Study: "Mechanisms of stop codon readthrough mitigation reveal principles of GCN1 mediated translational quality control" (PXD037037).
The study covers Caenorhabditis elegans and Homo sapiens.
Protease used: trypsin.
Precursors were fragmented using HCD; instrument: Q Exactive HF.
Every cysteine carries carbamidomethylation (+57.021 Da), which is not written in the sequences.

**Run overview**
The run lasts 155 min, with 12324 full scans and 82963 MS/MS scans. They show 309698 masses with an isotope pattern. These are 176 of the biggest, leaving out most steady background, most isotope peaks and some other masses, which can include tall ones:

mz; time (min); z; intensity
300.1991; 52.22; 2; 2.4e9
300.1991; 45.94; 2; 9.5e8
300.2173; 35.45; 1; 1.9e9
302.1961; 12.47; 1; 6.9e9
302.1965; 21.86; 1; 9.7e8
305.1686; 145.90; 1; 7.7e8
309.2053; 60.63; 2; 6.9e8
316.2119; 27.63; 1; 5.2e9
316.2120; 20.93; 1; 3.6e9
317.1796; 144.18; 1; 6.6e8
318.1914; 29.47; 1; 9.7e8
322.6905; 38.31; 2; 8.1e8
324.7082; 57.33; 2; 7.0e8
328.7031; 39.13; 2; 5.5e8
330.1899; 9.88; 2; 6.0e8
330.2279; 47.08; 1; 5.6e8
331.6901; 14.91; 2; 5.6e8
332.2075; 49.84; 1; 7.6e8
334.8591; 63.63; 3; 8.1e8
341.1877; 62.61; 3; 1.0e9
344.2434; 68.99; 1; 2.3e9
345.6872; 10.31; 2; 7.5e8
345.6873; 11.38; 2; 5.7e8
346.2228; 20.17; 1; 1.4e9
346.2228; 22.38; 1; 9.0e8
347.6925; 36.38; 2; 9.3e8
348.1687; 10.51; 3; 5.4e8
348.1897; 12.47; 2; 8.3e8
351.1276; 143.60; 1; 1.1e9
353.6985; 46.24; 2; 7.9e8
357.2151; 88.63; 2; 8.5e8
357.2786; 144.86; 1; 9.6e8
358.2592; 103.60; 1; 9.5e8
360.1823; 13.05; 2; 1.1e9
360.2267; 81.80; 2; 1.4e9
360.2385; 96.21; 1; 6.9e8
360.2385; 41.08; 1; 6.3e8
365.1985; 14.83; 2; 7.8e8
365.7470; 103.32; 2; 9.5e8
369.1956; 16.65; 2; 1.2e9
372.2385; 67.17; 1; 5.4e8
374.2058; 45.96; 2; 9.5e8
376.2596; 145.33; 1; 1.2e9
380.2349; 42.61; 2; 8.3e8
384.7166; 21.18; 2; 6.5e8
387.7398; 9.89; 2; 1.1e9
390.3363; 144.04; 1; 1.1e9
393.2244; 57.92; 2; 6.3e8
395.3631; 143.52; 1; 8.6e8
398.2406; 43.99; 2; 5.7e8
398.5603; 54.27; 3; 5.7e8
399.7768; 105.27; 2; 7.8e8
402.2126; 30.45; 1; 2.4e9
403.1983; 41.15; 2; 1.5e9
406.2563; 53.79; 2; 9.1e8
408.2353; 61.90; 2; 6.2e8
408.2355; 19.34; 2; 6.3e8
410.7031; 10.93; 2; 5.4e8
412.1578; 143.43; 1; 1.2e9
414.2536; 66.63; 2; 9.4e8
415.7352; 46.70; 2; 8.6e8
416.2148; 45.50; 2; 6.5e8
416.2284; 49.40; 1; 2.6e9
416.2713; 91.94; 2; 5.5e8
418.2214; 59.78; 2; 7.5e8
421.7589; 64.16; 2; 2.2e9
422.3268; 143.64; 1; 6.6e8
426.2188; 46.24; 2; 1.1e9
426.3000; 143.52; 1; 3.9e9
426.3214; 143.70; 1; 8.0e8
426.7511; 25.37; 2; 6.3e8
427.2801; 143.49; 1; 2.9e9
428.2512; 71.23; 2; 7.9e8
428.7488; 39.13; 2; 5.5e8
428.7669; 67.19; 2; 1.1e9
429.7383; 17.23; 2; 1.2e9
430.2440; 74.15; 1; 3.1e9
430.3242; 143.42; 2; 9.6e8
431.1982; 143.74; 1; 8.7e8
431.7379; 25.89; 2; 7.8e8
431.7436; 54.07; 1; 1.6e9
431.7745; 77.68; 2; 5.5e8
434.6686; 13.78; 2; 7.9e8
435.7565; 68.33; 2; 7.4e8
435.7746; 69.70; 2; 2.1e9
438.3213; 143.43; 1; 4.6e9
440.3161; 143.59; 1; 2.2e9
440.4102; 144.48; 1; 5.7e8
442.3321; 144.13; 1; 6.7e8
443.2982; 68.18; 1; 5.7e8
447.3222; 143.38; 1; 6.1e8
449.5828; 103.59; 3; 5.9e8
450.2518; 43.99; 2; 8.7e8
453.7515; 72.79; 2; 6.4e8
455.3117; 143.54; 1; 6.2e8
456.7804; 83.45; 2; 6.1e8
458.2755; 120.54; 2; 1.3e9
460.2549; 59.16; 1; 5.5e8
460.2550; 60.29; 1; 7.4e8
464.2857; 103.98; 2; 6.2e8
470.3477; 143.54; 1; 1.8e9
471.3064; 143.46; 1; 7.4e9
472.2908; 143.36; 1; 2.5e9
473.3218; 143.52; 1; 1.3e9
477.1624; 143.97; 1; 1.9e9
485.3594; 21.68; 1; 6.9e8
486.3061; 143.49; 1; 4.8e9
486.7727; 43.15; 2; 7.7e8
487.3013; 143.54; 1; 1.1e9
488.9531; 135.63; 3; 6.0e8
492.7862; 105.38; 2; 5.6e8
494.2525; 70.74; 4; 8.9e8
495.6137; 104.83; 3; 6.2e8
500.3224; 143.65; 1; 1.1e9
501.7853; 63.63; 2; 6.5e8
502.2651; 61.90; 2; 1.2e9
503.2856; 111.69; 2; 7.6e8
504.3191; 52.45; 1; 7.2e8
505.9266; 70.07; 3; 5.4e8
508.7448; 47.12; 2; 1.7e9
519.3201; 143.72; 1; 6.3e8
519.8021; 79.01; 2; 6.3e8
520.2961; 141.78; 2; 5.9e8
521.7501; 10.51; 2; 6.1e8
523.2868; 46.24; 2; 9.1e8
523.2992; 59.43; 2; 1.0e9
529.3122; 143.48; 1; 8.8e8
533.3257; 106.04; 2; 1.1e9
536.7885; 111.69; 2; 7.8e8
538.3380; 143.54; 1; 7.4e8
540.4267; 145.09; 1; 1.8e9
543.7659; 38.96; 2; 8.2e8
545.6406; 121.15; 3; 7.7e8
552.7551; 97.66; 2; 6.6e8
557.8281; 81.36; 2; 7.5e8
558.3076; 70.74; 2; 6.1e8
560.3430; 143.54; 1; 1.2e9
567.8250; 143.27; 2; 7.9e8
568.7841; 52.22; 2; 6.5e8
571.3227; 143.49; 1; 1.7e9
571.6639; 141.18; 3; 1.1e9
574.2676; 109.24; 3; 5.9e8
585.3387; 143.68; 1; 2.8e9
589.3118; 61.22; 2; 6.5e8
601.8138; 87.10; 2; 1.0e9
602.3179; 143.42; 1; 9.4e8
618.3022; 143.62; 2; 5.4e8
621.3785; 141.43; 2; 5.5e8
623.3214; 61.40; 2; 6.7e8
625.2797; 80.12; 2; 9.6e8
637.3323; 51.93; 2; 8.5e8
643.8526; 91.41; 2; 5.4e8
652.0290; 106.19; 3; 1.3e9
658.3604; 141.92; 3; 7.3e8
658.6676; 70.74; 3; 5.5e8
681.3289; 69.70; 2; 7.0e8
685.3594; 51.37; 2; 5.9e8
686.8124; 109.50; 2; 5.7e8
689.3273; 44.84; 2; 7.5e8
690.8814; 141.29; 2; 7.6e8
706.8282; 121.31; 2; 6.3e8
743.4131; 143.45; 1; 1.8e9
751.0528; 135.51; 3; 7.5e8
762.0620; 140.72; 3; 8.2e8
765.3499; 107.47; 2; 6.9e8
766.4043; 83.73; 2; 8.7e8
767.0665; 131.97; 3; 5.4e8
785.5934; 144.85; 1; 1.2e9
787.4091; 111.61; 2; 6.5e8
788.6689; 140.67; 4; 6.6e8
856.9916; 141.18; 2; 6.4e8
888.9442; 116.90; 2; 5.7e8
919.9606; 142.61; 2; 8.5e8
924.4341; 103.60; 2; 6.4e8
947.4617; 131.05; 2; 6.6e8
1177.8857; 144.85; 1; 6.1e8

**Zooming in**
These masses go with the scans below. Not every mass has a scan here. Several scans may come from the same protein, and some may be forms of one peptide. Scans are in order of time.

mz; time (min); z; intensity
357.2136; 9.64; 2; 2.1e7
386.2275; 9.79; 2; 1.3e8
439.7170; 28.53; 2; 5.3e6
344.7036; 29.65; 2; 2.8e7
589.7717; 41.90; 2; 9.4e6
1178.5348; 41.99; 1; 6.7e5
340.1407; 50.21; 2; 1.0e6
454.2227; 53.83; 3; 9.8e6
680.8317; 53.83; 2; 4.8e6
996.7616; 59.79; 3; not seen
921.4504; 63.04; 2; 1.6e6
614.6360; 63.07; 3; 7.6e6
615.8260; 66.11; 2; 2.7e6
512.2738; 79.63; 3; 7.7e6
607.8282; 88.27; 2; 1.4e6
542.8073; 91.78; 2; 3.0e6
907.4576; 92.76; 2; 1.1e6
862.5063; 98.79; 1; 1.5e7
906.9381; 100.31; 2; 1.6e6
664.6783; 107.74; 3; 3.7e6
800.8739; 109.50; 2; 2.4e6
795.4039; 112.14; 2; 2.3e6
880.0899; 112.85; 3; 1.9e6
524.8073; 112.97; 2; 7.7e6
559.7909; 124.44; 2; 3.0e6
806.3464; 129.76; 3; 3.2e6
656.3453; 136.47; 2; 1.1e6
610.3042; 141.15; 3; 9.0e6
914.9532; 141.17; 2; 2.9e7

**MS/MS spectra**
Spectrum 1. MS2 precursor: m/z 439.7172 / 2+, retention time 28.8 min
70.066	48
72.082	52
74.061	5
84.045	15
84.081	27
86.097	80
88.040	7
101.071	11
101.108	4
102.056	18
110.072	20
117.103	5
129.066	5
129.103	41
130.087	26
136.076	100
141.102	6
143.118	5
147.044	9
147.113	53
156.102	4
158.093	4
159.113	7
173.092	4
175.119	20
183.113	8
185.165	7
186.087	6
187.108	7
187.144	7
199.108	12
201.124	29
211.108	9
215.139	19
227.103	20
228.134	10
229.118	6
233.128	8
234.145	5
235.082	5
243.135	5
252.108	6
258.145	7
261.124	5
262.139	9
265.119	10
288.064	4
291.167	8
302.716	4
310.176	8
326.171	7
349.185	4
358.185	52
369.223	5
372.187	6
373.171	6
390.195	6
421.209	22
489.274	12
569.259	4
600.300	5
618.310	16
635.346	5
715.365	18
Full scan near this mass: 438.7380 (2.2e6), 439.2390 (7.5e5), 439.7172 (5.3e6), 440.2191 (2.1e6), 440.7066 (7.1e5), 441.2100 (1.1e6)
Matches:
1. YPEVQDK (prob. 0.99)
Assigned peaks: 70.066 (immonium P); 72.082 (immonium V); 84.045 (immonium E-H2O); 84.081 (immonium K-NH3); 88.040 (immonium D); 101.071 (immonium Q); 101.108 (immonium K); 102.056 (immonium E); 129.103 (y1-H2O); 130.087 (y1-NH3); 136.076 (immonium Y); 147.113 (y1); 199.108 (int. PE-CO); 201.124 (int. EV-CO); 211.108 (int. EV-H2O); 227.103 (int. PE); 228.134 (int. VQ); 229.118 (int. EV); 233.128 (a2); 261.124 (b2); 262.139 (y2); 326.171 (int. PEV); 358.185 (y6^2+); 372.187 (y3-H2O); 373.171 (y3-NH3); 390.195 (y3); 569.259 (int. PEVQD); 600.300 (y5-H2O); 618.310 (y5); 715.365 (y6)

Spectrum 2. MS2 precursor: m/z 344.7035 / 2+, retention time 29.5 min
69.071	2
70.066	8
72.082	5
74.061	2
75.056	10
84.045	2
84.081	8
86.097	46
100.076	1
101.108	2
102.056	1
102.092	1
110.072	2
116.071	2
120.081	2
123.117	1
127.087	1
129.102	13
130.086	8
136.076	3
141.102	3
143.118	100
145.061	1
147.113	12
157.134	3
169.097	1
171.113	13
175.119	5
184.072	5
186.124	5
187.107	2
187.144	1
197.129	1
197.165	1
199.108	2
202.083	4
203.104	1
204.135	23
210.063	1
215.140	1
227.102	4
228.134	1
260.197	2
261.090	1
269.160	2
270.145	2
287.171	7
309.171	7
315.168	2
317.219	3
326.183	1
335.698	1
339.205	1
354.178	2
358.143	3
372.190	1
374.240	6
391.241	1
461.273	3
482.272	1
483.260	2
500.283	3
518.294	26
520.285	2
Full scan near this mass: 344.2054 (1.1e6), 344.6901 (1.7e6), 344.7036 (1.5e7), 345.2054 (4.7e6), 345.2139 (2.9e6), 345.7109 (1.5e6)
Matches:
1. LGSNLGK (prob. 0.60)
2. other (prob. 0.40)
Assigned peaks: 84.081 (immonium K-NH3); 86.097 (immonium L/I); 101.108 (immonium K); 129.102 (y1-H2O); 130.086 (y1-NH3); 143.118 (a2); 145.061 (int. GS); 147.113 (y1); 171.113 (b2); 184.072 (int. SN-H2O); 186.124 (y2-H2O); 187.107 (y2-NH3); 202.083 (int. SN); 204.135 (y2); 228.134 (int. NL); 315.168 (int. SNL); 317.219 (y3); 335.698 (p-H2O^2+); 354.178 (b4-H2O); 372.190 (b4); 500.283 (y5-H2O); 518.294 (y5)

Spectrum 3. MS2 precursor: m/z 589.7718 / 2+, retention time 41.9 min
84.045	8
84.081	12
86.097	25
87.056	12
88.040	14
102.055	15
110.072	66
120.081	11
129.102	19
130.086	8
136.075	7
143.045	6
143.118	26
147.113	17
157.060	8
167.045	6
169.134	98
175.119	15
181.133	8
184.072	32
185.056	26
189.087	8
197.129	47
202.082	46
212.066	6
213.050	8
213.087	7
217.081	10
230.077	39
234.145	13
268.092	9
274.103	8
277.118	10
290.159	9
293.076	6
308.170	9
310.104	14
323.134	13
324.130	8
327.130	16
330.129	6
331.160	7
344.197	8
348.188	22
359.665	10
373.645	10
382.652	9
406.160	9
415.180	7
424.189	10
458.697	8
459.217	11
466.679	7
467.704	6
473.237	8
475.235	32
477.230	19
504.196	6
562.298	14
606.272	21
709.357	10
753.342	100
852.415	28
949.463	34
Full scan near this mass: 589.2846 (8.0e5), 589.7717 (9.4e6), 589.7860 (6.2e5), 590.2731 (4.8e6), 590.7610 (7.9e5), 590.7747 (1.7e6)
Matches:
1. NDPVFEENSK (prob. 0.99)
Assigned peaks: 84.045 (immonium E-H2O); 84.081 (immonium K-NH3); 87.056 (a1); 88.040 (immonium D); 102.055 (immonium E); 120.081 (immonium F); 129.102 (y1-H2O); 130.086 (y1-NH3); 147.113 (y1); 169.134 (int. PV-CO); 197.129 (int. PV); 202.082 (a2); 212.066 (b2-H2O); 213.050 (b2-NH3); 213.087 (int. DP); 230.077 (b2); 234.145 (y2); 277.118 (int. FE); 310.104 (b3-NH3); 327.130 (b3); 331.160 (y3-NH3); 344.197 (int. PVF); 348.188 (y3); 406.160 (int. FEE); 459.217 (y4-H2O); 473.237 (int. PVFE); 475.235 (y8^2+); 477.230 (y4); 606.272 (y5); 753.342 (y6); 852.415 (y7); 949.463 (y8)

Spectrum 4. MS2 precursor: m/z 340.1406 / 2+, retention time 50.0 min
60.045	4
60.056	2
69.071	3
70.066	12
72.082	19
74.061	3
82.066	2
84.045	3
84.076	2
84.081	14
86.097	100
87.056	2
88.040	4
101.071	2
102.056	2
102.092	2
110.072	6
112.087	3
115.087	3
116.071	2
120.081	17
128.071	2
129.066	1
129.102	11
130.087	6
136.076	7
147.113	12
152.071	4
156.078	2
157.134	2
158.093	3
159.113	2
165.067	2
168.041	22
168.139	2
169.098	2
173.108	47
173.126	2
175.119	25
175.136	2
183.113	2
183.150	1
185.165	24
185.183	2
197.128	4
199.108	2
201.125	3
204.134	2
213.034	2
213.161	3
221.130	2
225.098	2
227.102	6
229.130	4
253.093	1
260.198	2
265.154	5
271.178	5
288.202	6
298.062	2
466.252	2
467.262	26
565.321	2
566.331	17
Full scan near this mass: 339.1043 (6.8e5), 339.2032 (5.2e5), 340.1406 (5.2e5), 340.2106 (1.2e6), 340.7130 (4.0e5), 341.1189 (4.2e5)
Matches: no confident match

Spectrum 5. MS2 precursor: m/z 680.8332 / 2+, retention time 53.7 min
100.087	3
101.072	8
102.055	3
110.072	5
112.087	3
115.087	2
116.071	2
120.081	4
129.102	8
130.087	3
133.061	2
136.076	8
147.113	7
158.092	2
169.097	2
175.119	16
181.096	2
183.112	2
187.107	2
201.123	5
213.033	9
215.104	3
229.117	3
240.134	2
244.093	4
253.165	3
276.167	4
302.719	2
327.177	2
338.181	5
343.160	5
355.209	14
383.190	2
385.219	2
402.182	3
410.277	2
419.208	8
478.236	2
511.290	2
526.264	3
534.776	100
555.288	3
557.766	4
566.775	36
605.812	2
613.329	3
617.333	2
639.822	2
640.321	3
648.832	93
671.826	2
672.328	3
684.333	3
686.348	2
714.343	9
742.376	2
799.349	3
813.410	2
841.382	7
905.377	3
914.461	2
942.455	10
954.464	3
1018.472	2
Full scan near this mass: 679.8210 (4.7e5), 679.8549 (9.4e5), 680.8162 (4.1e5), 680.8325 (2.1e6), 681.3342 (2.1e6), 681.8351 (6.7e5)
Matches:
1. LDLRDEAEPM(ox)R (prob. 0.99)
Assigned peaks: 102.055 (immonium E); 112.087 (immonium R-NH3); 158.092 (y1-NH3); 175.119 (y1); 201.123 (a2); 229.117 (b2); 355.209 (y3-CH4SO); 385.219 (int. DLR); 402.182 (y3-NH3); 419.208 (y3); 534.776 (y9-CH4SO^2+); 555.288 (y5-CH4SO); 557.766 (y9-H2O^2+); 566.775 (y9^2+); 613.329 (b5); 648.832 (p-CH4SO^2+); 671.826 (p-H2O^2+); 672.328 (p-H2O^2+ iso1); 684.333 (y6-CH4SO); 742.376 (b6); 813.410 (b7); 914.461 (a8); 942.455 (b8)

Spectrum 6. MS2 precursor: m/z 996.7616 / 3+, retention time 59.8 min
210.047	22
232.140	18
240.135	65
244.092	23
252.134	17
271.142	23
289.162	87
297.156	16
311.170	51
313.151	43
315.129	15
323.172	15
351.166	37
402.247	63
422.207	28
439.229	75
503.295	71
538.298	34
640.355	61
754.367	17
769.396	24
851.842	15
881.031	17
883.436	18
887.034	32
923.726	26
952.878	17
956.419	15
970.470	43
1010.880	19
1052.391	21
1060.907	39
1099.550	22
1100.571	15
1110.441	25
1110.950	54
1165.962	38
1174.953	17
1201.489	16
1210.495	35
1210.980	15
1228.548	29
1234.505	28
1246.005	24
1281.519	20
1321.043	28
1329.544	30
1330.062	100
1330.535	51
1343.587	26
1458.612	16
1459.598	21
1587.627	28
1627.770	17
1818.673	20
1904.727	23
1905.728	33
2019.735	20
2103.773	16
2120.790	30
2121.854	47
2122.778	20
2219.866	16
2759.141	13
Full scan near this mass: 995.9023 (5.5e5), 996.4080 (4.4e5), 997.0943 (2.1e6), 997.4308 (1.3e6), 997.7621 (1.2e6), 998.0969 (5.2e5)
Matches:
1. TTQPAAAQVTDSDDEDDEESNEHTLGGR (prob. 0.99)
Assigned peaks: 232.140 (y2); 240.135 (int. PAA); 244.092 (int. NE); 289.162 (y3); 297.156 (int. QPA); 311.170 (int. PAAA); 313.151 (b3-H2O); 402.247 (y4); 439.229 (int. PAAAQ); 503.295 (y5); 538.298 (int. PAAAQV); 640.355 (y6); 769.396 (b8); 851.842 (y15^2+); 883.436 (y8); 952.878 (y17^2+); 970.470 (y9); 1052.391 (y19-NH3^2+); 1060.907 (y19^2+); 1110.441 (y20^2+); 1110.950 (y20^2+ iso1); 1165.962 (y21-NH3^2+); 1201.489 (y22-NH3^2+); 1228.548 (y11); 1234.505 (b23-H2O^2+); 1321.043 (y25-NH3^2+); 1329.544 (y25^2+); 1343.587 (y12); 1458.612 (y13); 1587.627 (y14); 1904.727 (y17); 1905.728 (y17 iso1); 2019.735 (y18); 2103.773 (y19-NH3); 2120.790 (y19); 2219.866 (b21)

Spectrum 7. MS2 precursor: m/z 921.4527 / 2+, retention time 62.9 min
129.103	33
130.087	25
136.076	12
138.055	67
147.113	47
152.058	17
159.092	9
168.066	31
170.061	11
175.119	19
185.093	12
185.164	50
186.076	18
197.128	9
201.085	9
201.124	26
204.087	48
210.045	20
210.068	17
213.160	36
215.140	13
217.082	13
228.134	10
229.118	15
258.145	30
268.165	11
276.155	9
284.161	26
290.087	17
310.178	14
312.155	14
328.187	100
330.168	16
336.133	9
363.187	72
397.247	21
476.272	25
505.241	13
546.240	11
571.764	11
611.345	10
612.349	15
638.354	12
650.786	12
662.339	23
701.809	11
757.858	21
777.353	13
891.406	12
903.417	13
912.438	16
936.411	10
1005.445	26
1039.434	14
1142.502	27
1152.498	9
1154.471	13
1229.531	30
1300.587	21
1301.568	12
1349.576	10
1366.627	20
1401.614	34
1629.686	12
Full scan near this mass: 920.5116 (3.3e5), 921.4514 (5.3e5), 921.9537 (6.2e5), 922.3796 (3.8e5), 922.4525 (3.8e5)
Matches:
1. LVDITASHNNDGEISEK (prob. 0.99)
Assigned peaks: 129.103 (y1-H2O); 130.087 (y1-NH3); 147.113 (y1); 185.164 (a2); 197.128 (int. IT-H2O); 201.124 (int. IS); 213.160 (b2); 215.140 (int. IT); 217.082 (int. SE); 229.118 (int. DI); 258.145 (y2-H2O); 276.155 (y2); 310.178 (b3-H2O); 312.155 (int. DIT-H2O); 328.187 (b3); 330.168 (int. DIT); 363.187 (y3); 476.272 (y4); 571.764 (y10^2+); 650.786 (y12^2+); 662.339 (y6); 757.858 (y14^2+); 777.353 (y7); 891.406 (y8); 912.438 (p-H2O^2+); 1005.445 (y9); 1142.502 (y10); 1229.531 (y11); 1300.587 (y12); 1349.576 (b13-NH3); 1366.627 (b13); 1401.614 (y13)

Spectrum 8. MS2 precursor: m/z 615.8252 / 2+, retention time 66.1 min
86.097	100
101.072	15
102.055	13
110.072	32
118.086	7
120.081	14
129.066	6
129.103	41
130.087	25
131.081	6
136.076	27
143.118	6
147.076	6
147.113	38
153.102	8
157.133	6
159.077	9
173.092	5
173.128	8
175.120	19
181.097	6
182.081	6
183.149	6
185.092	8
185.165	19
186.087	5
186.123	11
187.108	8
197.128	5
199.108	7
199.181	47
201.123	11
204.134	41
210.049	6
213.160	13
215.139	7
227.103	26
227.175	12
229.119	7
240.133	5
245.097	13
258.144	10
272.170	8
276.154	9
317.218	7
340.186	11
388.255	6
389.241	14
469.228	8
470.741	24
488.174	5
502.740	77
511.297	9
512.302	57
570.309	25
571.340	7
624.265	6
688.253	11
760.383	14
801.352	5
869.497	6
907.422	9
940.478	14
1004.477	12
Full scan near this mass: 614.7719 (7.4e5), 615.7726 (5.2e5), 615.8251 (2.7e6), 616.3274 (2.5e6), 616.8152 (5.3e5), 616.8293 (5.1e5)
Matches:
1. LLPM(ox)NEEAIGK (prob. 0.99)
Assigned peaks: 86.097 (immonium L/I); 102.055 (immonium E); 129.103 (y1-H2O); 130.087 (y1-NH3); 147.113 (y1); 186.123 (y2-H2O); 187.108 (y2-NH3); 199.181 (a2); 204.134 (y2); 227.175 (b2); 317.218 (y3); 388.255 (y4); 470.741 (y9-CH4SO^2+); 502.740 (y9^2+); 760.383 (y7); 907.422 (y8); 940.478 (y9-CH4SO); 1004.477 (y9)

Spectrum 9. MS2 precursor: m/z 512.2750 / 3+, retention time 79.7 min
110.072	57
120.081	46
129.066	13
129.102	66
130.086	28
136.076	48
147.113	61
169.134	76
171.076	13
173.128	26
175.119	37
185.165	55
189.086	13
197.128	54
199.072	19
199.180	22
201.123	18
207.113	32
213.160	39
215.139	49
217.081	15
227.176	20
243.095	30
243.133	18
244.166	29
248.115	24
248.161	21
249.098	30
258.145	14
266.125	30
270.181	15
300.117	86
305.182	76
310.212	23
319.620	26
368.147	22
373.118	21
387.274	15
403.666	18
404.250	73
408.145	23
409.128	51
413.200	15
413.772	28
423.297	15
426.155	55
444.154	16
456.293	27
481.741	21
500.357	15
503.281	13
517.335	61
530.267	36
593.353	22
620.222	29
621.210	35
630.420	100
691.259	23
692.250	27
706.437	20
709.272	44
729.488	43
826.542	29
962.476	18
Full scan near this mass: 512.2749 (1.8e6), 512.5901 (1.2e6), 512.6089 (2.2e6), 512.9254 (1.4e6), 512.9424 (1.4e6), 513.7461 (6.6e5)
Matches:
1. QHCPDAPVILVGTK (prob. 0.99)
Assigned peaks: 110.072 (immonium H); 129.102 (y1-H2O); 130.086 (y1-NH3); 147.113 (y1); 169.134 (int. PV-CO); 185.165 (int. VI-CO); 197.128 (int. PV); 199.180 (int. IL-CO); 213.160 (int. VI); 227.176 (int. IL); 248.115 (b2-H2O); 248.161 (y2); 249.098 (b2-NH3); 258.145 (int. VGT); 266.125 (b2); 270.181 (int. LVG); 305.182 (y3); 310.212 (int. PVI); 319.620 (b5^2+); 373.118 (int. CPD); 403.666 (b7^2+); 404.250 (y4); 408.145 (b3-H2O); 409.128 (b3-NH3); 413.772 (y8^2+); 423.297 (int. PVIL); 426.155 (b3); 444.154 (int. CPDA); 517.335 (y5); 620.222 (b5-H2O); 621.210 (b5-NH3); 630.420 (y6); 691.259 (b6-H2O); 692.250 (b6-NH3); 709.272 (b6); 729.488 (y7); 826.542 (y8)

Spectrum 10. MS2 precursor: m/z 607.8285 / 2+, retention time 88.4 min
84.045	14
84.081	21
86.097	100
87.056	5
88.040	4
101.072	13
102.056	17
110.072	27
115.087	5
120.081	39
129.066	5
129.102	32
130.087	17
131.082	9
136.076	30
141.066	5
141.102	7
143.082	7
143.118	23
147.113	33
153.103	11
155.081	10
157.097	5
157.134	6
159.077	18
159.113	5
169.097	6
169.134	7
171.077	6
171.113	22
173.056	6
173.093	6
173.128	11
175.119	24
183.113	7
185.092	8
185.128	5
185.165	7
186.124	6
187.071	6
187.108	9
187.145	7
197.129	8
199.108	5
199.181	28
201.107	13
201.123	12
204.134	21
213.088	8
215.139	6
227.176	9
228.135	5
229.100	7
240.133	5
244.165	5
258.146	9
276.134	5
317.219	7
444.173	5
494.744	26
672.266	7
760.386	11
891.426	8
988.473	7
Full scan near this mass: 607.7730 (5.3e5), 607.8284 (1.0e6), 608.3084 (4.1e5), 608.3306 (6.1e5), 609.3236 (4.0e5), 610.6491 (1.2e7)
Against scan 8, the neutral mass is about 15.99 Da lighter. Recurring here: scan 8's b2, y1, y2, y3 and y7. Shifted by that mass, divided by the ion's charge: scan 8's y8 to 891.426, y9 to 988.473, y9^2+ to 494.744.
Matches:
1. LLPMNEEAIGK (prob. 0.99)
Assigned peaks: 84.045 (immonium E-H2O); 84.081 (immonium K-NH3); 86.097 (immonium L/I); 87.056 (immonium N); 102.056 (immonium E); 129.102 (y1-H2O); 130.087 (y1-NH3); 147.113 (y1); 186.124 (y2-H2O); 187.108 (y2-NH3); 199.181 (a2); 204.134 (y2); 227.176 (b2); 317.219 (y3); 444.173 (int. NEEA); 494.744 (y9^2+); 672.266 (int. PMNEEA); 760.386 (y7); 891.426 (y8); 988.473 (y9)

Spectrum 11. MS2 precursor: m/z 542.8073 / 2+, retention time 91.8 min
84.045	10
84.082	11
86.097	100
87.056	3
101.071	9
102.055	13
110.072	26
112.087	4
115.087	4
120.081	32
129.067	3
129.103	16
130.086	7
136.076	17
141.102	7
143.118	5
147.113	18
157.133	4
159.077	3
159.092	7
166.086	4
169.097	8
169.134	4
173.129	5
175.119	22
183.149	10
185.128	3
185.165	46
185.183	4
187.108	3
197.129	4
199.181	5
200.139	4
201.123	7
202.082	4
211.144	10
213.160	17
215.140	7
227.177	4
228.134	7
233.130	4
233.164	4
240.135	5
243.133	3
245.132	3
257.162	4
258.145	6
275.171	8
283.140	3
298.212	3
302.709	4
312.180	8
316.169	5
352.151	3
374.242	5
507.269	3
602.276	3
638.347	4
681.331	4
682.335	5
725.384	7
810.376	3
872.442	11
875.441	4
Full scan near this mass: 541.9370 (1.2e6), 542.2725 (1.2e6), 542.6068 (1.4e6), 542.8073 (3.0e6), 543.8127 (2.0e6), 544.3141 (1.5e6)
Matches:
1. VLFSTYVQK (prob. 0.99)
Assigned peaks: 84.045 (immonium Q-NH3); 84.082 (immonium K-NH3); 86.097 (immonium L/I); 101.071 (immonium Q); 120.081 (immonium F); 129.103 (y1-H2O); 130.086 (y1-NH3); 136.076 (immonium Y); 147.113 (y1); 185.165 (a2); 200.139 (int. VQ-CO); 213.160 (b2); 228.134 (int. VQ); 257.162 (y2-H2O); 258.145 (y2-NH3); 275.171 (y2); 352.151 (int. STY); 374.242 (y3); 638.347 (y5); 725.384 (y6); 872.442 (y7)

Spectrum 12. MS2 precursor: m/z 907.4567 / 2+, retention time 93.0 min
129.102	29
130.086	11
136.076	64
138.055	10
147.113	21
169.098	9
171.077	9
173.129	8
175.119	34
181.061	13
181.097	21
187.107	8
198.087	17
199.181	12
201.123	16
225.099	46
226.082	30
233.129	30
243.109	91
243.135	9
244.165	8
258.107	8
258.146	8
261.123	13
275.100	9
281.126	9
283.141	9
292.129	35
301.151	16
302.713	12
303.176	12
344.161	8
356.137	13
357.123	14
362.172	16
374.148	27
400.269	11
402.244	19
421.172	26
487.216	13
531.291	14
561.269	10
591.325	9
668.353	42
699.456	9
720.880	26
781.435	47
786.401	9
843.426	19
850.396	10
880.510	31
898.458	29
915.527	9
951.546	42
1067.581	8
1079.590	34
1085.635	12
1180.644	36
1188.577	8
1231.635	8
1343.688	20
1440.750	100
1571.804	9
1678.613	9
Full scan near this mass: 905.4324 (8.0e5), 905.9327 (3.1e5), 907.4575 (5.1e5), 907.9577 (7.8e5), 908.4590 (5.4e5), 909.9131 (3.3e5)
Matches:
1. QNMPYTQAVIHEVQR (prob. 0.99)
Assigned peaks: 136.076 (immonium Y); 175.119 (y1); 225.099 (b2-H2O); 226.082 (b2-NH3); 233.129 (int. PY-CO); 243.109 (b2); 261.123 (int. PY); 283.141 (int. TQA-H2O); 301.151 (int. TQA); 303.176 (y2); 344.161 (int. PYT-H2O); 356.137 (b3-H2O); 357.123 (b3-NH3); 362.172 (int. PYT); 374.148 (b3); 402.244 (y3); 531.291 (y4); 561.269 (int. PYTQA); 668.353 (y5); 720.880 (y12^2+); 781.435 (y6); 786.401 (y13^2+); 843.426 (y14^2+); 880.510 (y7); 898.458 (p-H2O^2+); 951.546 (y8); 1079.590 (y9); 1180.644 (y10); 1343.688 (y11); 1440.750 (y12); 1571.804 (y13)

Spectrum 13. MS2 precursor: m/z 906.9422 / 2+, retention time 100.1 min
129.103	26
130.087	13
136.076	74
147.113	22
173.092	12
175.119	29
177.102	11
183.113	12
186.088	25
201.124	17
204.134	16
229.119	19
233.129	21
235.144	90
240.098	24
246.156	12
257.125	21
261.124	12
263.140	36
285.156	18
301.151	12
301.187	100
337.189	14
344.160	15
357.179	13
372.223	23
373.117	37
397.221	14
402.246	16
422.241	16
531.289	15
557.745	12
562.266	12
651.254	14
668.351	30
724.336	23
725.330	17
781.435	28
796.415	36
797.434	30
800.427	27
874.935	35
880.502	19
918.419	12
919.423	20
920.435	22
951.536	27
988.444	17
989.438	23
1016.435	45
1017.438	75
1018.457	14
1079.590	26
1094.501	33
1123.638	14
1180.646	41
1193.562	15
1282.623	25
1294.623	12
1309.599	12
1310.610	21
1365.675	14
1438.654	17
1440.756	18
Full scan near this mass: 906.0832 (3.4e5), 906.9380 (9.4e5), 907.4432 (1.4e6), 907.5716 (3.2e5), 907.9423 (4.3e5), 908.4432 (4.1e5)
Against scan 12, this peptide measures about 1.03 Da lighter. Recurring here: that scan's y4, y5, y6, y7, y8, y9, y10 and y12. Shifted by that mass: that scan's b3 to 373.117.
Matches:
1. QN(-nh3)M(ox)PYTQAVIHEVQR (prob. 0.60)
2. Q(-nh3)NM(ox)PYTQAVIHEVQR (prob. 0.15)
3. other (prob. 0.25)
Localization is not certain.
Assigned peaks (best match): 136.076 (immonium Y); 175.119 (y1); 301.151 (int. TQA); 357.179 (int. EVQ); 373.117 (b3); 402.246 (y3); 531.289 (y4); 668.351 (y5); 781.435 (y6); 874.935 (p-CH4SO^2+); 880.502 (y7); 951.536 (y8); 1079.590 (y9); 1180.646 (y10); 1440.756 (y12)

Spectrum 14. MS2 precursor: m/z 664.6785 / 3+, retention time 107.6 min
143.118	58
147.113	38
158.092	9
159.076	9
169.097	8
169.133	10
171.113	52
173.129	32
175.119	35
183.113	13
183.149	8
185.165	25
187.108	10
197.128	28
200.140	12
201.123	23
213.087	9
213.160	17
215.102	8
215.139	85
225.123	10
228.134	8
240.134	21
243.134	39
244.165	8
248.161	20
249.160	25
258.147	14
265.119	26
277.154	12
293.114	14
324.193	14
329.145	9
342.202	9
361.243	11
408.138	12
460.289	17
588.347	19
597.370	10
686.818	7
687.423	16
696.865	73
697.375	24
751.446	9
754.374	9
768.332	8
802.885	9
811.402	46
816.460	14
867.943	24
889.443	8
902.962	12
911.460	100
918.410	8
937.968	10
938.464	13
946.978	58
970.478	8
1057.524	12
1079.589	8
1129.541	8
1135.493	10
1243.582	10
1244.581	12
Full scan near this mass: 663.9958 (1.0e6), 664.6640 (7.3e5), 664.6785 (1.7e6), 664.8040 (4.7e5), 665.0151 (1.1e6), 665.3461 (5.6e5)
Matches:
1. VASINDSRDFAEVQTALR (prob. 0.99)
Assigned peaks: 143.118 (a2); 158.092 (y1-NH3); 159.076 (int. AS); 171.113 (b2); 173.129 (int. SI-CO); 175.119 (y1); 183.113 (int. SI-H2O); 200.140 (int. IN-CO); 201.123 (int. SI); 228.134 (int. IN); 240.134 (b3-H2O); 258.147 (b3); 460.289 (y4); 588.347 (y5); 696.865 (y12^2+); 754.374 (y13^2+); 802.885 (y14-NH3^2+); 811.402 (y14^2+); 816.460 (y7); 867.943 (y15^2+); 911.460 (y16^2+); 937.968 (y17-H2O^2+); 938.464 (y17-NH3^2+); 946.978 (y17^2+)

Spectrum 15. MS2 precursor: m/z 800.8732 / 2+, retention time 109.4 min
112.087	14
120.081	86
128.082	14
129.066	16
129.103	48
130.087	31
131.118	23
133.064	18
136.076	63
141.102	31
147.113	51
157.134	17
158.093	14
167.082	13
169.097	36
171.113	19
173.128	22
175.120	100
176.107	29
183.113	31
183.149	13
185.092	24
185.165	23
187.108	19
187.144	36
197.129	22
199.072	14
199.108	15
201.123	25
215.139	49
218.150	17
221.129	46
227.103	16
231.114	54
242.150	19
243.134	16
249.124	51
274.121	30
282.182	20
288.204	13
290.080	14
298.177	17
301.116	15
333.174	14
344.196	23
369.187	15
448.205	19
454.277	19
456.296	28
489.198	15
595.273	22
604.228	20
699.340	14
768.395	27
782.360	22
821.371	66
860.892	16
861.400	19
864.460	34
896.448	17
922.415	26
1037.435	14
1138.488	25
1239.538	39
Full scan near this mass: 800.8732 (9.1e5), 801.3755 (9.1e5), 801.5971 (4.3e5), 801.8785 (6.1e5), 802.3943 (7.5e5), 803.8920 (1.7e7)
Matches:
1. FTITTDTPEFDDAK (prob. 0.99)
Assigned peaks: 120.081 (immonium F); 129.103 (y1-H2O); 130.087 (y1-NH3); 147.113 (y1); 201.123 (y2-NH3); 218.150 (y2); 221.129 (a2); 231.114 (b2-H2O); 249.124 (b2); 333.174 (y3); 344.196 (b3-H2O); 448.205 (y4); 489.198 (int. PEFD); 595.273 (y5); 604.228 (int. PEFDD); 821.371 (y7); 922.415 (y8); 1037.435 (y9); 1138.488 (y10); 1239.538 (y11)

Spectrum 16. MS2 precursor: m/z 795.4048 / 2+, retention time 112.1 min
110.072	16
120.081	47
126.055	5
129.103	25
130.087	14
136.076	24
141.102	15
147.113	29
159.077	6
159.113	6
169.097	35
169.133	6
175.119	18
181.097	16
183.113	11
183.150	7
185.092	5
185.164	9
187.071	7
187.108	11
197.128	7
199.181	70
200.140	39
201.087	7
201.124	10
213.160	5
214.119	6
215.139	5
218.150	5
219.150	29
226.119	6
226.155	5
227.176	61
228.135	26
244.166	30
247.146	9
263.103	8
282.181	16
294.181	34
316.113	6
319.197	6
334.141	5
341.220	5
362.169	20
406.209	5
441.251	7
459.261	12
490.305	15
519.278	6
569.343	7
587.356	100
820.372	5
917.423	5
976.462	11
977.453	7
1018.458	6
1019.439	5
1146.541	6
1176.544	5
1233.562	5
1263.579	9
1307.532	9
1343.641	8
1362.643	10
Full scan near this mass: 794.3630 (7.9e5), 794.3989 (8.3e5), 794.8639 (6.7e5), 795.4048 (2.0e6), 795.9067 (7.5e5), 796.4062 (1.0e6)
Matches:
1. VFDAENNNVPPVFK (prob. 0.90)
Assigned peaks: 120.081 (immonium F); 129.103 (y1-H2O); 130.087 (y1-NH3); 147.113 (y1); 219.150 (a2); 247.146 (b2); 294.181 (y2); 316.113 (int. DAE); 334.141 (int. FDA); 362.169 (b3); 441.251 (int. PPVF); 490.305 (y4); 587.356 (y5); 1343.641 (y12)

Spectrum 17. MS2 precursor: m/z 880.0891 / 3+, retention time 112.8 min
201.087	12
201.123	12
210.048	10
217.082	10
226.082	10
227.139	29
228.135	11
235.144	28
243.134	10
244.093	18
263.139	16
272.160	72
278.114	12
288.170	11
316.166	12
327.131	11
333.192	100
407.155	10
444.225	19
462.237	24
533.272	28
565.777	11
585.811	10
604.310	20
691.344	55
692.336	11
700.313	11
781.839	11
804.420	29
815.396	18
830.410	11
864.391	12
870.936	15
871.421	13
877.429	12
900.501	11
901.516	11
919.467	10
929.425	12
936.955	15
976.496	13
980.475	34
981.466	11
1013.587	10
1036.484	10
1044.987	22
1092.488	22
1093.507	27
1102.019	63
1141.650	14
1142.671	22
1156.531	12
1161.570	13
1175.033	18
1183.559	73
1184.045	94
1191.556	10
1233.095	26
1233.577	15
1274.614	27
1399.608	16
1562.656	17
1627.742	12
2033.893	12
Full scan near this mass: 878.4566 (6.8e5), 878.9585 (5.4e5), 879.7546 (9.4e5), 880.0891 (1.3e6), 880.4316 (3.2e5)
Matches:
1. TAVYNESDVRLDSGPNDISAAEWK as its M+1 isotope (prob. 0.99)
Assigned peaks: 201.087 (int. AE); 201.123 (int. IS); 217.082 (int. ES); 226.082 (int. NE-H2O); 235.144 (int. VY-CO); 244.093 (int. NE); 263.139 (int. VY); 272.160 (b3); 278.114 (int. YN); 316.166 (y2-NH3); 327.131 (int. PND); 333.192 (y2); 407.155 (int. YNE); 444.225 (y3-H2O); 462.237 (y3); 533.272 (y4); 565.777 (y10^2+); 604.310 (y5); 691.344 (y6); 804.420 (y7); 870.936 (y16-NH3^2+); 919.467 (y8); 936.955 (y17^2+); 980.475 (y18^2+); 1036.484 (y19-NH3^2+); 1044.987 (y19^2+); 1093.507 (y20-NH3^2+); 1102.019 (y20^2+); 1175.033 (y21-NH3^2+); 1183.559 (y21^2+); 1233.095 (y22^2+); 1274.614 (y12)

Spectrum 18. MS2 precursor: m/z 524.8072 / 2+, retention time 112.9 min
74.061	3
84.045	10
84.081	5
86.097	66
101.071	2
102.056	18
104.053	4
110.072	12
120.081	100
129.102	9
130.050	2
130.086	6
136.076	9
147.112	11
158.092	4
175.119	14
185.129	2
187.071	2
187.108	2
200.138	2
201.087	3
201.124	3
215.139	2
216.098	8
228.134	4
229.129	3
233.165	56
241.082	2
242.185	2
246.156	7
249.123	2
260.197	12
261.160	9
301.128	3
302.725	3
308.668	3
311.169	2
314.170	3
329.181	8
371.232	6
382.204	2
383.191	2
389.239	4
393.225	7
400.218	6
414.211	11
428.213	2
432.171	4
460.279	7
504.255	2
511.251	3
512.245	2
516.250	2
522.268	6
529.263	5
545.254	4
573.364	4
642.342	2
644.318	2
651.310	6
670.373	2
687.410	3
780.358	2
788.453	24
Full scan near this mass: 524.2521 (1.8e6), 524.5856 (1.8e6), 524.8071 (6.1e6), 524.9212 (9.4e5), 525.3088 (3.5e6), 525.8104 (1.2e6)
Matches:
1. FITNLAELK (prob. 0.99)
Assigned peaks: 74.061 (immonium T); 84.045 (immonium E-H2O); 84.081 (immonium K-NH3); 86.097 (immonium L/I); 102.056 (immonium E); 120.081 (immonium F); 129.102 (y1-H2O); 130.086 (y1-NH3); 147.112 (y1); 185.129 (int. LA); 200.138 (int. NL-CO); 201.087 (int. AE); 215.139 (int. IT); 216.098 (int. TN); 228.134 (int. NL); 233.165 (a2); 242.185 (y2-H2O); 260.197 (y2); 261.160 (b2); 311.169 (int. ITN-H2O); 314.170 (int. LAE); 329.181 (int. ITN); 371.232 (y3-H2O); 389.239 (y3); 400.218 (int. TNLA); 428.213 (int. NLAE); 460.279 (y4); 573.364 (y5); 670.373 (y6-NH3); 687.410 (y6); 788.453 (y7)

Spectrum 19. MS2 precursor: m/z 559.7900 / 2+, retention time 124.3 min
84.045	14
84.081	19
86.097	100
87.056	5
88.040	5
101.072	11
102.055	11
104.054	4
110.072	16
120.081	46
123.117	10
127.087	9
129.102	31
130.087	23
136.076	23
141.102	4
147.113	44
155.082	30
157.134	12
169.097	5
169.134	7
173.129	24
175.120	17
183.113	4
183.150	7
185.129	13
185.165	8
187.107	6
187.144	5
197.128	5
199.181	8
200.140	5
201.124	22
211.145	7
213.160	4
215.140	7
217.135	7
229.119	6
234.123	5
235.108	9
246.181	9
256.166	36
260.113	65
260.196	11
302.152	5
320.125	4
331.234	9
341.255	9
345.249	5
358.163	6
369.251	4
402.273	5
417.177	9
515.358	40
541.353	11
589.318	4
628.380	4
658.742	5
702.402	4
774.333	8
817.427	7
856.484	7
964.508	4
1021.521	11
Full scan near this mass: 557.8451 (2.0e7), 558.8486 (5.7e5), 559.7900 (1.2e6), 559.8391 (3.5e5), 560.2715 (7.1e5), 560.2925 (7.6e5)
Matches:
1. PGFDLEDVVK (prob. 0.99)
Assigned peaks: 84.045 (immonium E-H2O); 84.081 (immonium K-NH3); 86.097 (immonium L/I); 88.040 (immonium D); 102.055 (immonium E); 120.081 (immonium F); 127.087 (a2); 129.102 (y1-H2O); 130.087 (y1-NH3); 147.113 (y1); 155.082 (b2); 246.181 (y2); 302.152 (b3); 320.125 (int. GFD); 345.249 (y3); 358.163 (int. DLE); 417.177 (b4); 589.318 (y5); 702.402 (y6); 774.333 (b7); 817.427 (y7); 964.508 (y8); 1021.521 (y9)

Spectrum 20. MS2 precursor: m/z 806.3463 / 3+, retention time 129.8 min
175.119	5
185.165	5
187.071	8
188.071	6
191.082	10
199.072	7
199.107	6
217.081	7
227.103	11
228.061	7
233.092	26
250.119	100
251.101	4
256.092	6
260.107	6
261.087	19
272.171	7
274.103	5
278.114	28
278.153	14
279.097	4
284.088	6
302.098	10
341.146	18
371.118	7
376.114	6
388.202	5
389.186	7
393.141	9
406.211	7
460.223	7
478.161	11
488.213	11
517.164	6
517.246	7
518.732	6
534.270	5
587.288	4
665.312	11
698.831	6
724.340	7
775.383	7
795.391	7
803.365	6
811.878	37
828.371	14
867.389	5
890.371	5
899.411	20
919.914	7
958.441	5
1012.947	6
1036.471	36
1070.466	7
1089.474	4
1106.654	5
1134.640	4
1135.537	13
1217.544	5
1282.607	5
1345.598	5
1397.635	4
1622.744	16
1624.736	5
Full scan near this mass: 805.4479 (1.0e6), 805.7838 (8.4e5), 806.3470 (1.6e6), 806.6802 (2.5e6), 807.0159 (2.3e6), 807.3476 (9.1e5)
Matches:
1. NYDGESEPENFVHAYMQQMK (prob. 0.99)
Assigned peaks: 187.071 (int. GE); 199.072 (int. ES-H2O); 199.107 (int. EP-CO); 217.081 (int. ES); 227.103 (int. EP); 250.119 (a2); 251.101 (int. YD-CO); 256.092 (int. GES-H2O); 260.107 (b2-H2O); 261.087 (b2-NH3); 274.103 (int. GES); 278.114 (b2); 278.153 (y2); 279.097 (int. YD); 284.088 (int. DGE-H2O); 302.098 (int. DGE); 341.146 (int. PEN); 376.114 (b3-NH3); 388.202 (y3-H2O); 389.186 (y3-NH3); 393.141 (b3); 406.211 (y3); 488.213 (int. PENF); 517.246 (y4-NH3); 534.270 (y4); 665.312 (y5); 698.831 (y11^2+); 724.340 (int. PENFVH); 803.365 (y13-NH3^2+); 811.878 (y13^2+); 828.371 (y6); 867.389 (y14-H2O^2+); 899.411 (y7); 919.914 (y15^2+); 1012.947 (y17^2+); 1036.471 (y8); 1070.466 (y18^2+); 1135.537 (y9); 1282.607 (y10); 1622.744 (y13)

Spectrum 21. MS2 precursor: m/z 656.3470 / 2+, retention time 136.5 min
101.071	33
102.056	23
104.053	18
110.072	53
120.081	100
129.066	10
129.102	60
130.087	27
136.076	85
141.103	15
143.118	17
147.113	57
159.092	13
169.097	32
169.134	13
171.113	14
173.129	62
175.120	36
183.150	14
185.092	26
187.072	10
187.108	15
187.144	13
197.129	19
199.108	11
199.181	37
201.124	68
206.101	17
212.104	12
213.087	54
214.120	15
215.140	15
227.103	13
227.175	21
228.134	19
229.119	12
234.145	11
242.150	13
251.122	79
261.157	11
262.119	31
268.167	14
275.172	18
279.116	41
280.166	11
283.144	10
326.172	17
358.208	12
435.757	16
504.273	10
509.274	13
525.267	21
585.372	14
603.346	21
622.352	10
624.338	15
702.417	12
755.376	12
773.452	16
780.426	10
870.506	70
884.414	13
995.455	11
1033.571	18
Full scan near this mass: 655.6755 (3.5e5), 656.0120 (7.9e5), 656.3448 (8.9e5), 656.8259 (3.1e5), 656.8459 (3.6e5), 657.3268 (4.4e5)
Matches:
1. MFYPAVVLSER (prob. 0.90)
Assigned peaks: 102.056 (immonium E); 104.053 (immonium M); 120.081 (immonium F); 136.076 (immonium Y); 175.120 (y1); 251.122 (a2); 268.167 (int. PAV); 279.116 (b2); 435.757 (y8^2+); 504.273 (y4); 603.346 (y5); 702.417 (y6); 773.452 (y7); 870.506 (y8); 1033.571 (y9)

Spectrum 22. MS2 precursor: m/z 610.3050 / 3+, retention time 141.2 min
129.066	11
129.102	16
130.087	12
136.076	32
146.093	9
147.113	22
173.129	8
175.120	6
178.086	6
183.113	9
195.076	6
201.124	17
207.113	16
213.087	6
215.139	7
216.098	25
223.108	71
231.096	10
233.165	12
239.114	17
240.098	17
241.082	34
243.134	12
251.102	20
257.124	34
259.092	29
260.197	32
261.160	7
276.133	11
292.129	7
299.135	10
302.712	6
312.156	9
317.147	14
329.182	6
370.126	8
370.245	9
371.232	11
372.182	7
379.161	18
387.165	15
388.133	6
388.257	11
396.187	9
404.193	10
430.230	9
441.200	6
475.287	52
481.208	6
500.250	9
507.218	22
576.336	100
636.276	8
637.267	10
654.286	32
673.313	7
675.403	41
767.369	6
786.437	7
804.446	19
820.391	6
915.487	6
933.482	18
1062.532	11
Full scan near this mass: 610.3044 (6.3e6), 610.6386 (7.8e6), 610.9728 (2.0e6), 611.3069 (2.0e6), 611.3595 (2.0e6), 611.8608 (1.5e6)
Matches:
1. SYQQFIEEEVTSQLK (prob. 0.99)
Assigned peaks: 129.102 (y1-H2O); 130.087 (y1-NH3); 136.076 (immonium Y); 147.113 (y1); 173.129 (int. VT-CO); 183.113 (int. VT-H2O); 201.124 (int. VT); 215.139 (int. IE-CO); 216.098 (int. SQ); 223.108 (a2); 231.096 (int. EE-CO); 233.165 (int. FI-CO); 241.082 (int. EE-H2O); 243.134 (int. IE); 251.102 (b2); 257.124 (int. QQ); 259.092 (int. EE); 260.197 (y2); 261.160 (int. FI); 276.133 (int. QF); 292.129 (int. YQ); 299.135 (int. TSQ-H2O); 317.147 (int. TSQ); 329.182 (int. SQL); 370.126 (int. EEE-H2O); 370.245 (y3-H2O); 371.232 (y3-NH3); 379.161 (b3); 388.133 (int. EEE); 388.257 (y3); 404.193 (int. QQF); 430.230 (int. TSQL); 475.287 (y4); 507.218 (b4); 576.336 (y5); 636.276 (b5-H2O); 637.267 (b5-NH3); 654.286 (b5); 675.403 (y6); 767.369 (b6); 786.437 (y7-H2O); 804.446 (y7); 933.482 (y8); 1062.532 (y9)

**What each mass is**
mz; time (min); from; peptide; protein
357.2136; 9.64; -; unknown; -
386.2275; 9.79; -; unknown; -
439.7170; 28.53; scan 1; YPEVQDK; cyp-14a5
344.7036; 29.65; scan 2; LGSNLGK (uncertain); -
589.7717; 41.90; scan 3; NDPVFEENSK; cyp-14a5
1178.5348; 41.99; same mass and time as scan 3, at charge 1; NDPVFEENSK; cyp-14a5
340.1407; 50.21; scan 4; unknown; -
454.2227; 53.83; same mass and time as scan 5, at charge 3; LDLRDEAEPM(ox)R; mig-2
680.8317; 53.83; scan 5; LDLRDEAEPM(ox)R; mig-2
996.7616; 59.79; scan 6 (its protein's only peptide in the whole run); TTQPAAAQVTDSDDEDDEESNEHTLGGR; Aspartyl/asparaginy/proline hydroxylase domain-containing protein (A8WHT8) (rests on one peptide)
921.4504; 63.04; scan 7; LVDITASHNNDGEISEK; spig-9
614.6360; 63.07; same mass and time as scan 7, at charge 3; LVDITASHNNDGEISEK; spig-9
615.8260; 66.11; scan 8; LLPM(ox)NEEAIGK; hsr-9
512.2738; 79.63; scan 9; QHCPDAPVILVGTK; mig-2
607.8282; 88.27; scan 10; LLPMNEEAIGK; hsr-9
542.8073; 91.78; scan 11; VLFSTYVQK; hum-5
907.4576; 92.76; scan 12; QNMPYTQAVIHEVQR; cyp-14a5
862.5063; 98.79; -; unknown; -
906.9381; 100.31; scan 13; QN(-nh3)M(ox)PYTQAVIHEVQR (uncertain); cyp-14a5, if the peptide is right
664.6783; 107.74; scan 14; VASINDSRDFAEVQTALR; hum-5
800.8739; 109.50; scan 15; FTITTDTPEFDDAK; rba-1
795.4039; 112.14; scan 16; VFDAENNNVPPVFK; hum-5
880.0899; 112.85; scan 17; TAVYNESDVRLDSGPNDISAAEWK as its M+1 isotope; hsr-9
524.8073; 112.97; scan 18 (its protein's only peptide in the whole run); FITNLAELK; C01H6.8 (rests on one peptide)
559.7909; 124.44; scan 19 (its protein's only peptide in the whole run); PGFDLEDVVK; jmjd-1.2 (rests on one peptide)
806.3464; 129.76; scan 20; NYDGESEPENFVHAYMQQMK; cyp-14a5
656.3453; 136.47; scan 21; MFYPAVVLSER; hsr-9
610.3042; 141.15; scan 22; SYQQFIEEEVTSQLK; cyp-14a5
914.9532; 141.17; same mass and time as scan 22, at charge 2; SYQQFIEEEVTSQLK; cyp-14a5

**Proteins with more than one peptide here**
- Scans 1, 3, 12, 20 and 22: 5 peptides of CYtochrome P450 family (cyp-14a5, Q27531). These scans cover residues 242-276, 317-323, 344-358 and 398-407 of its 492 residues. Scan 13 may belong here too.
- Scans 5 and 9: 2 peptides of Rac-like GTPase (mig-2, G5EBV3). These scans cover residues 107-131 of its 195 residues.
- Scans 8, 10, 17 and 21: 3 peptides of Protein hsr-9 (hsr-9, Q7JKP6). These scans cover residues 746-756, 791-814 and 915-925 of its 1165 residues.
- Scans 11, 14 and 16: 3 peptides of Myosin IA (hum-5, G5ECZ0). These scans cover residues 241-258, 864-872 and 986-999 of its 1017 residues.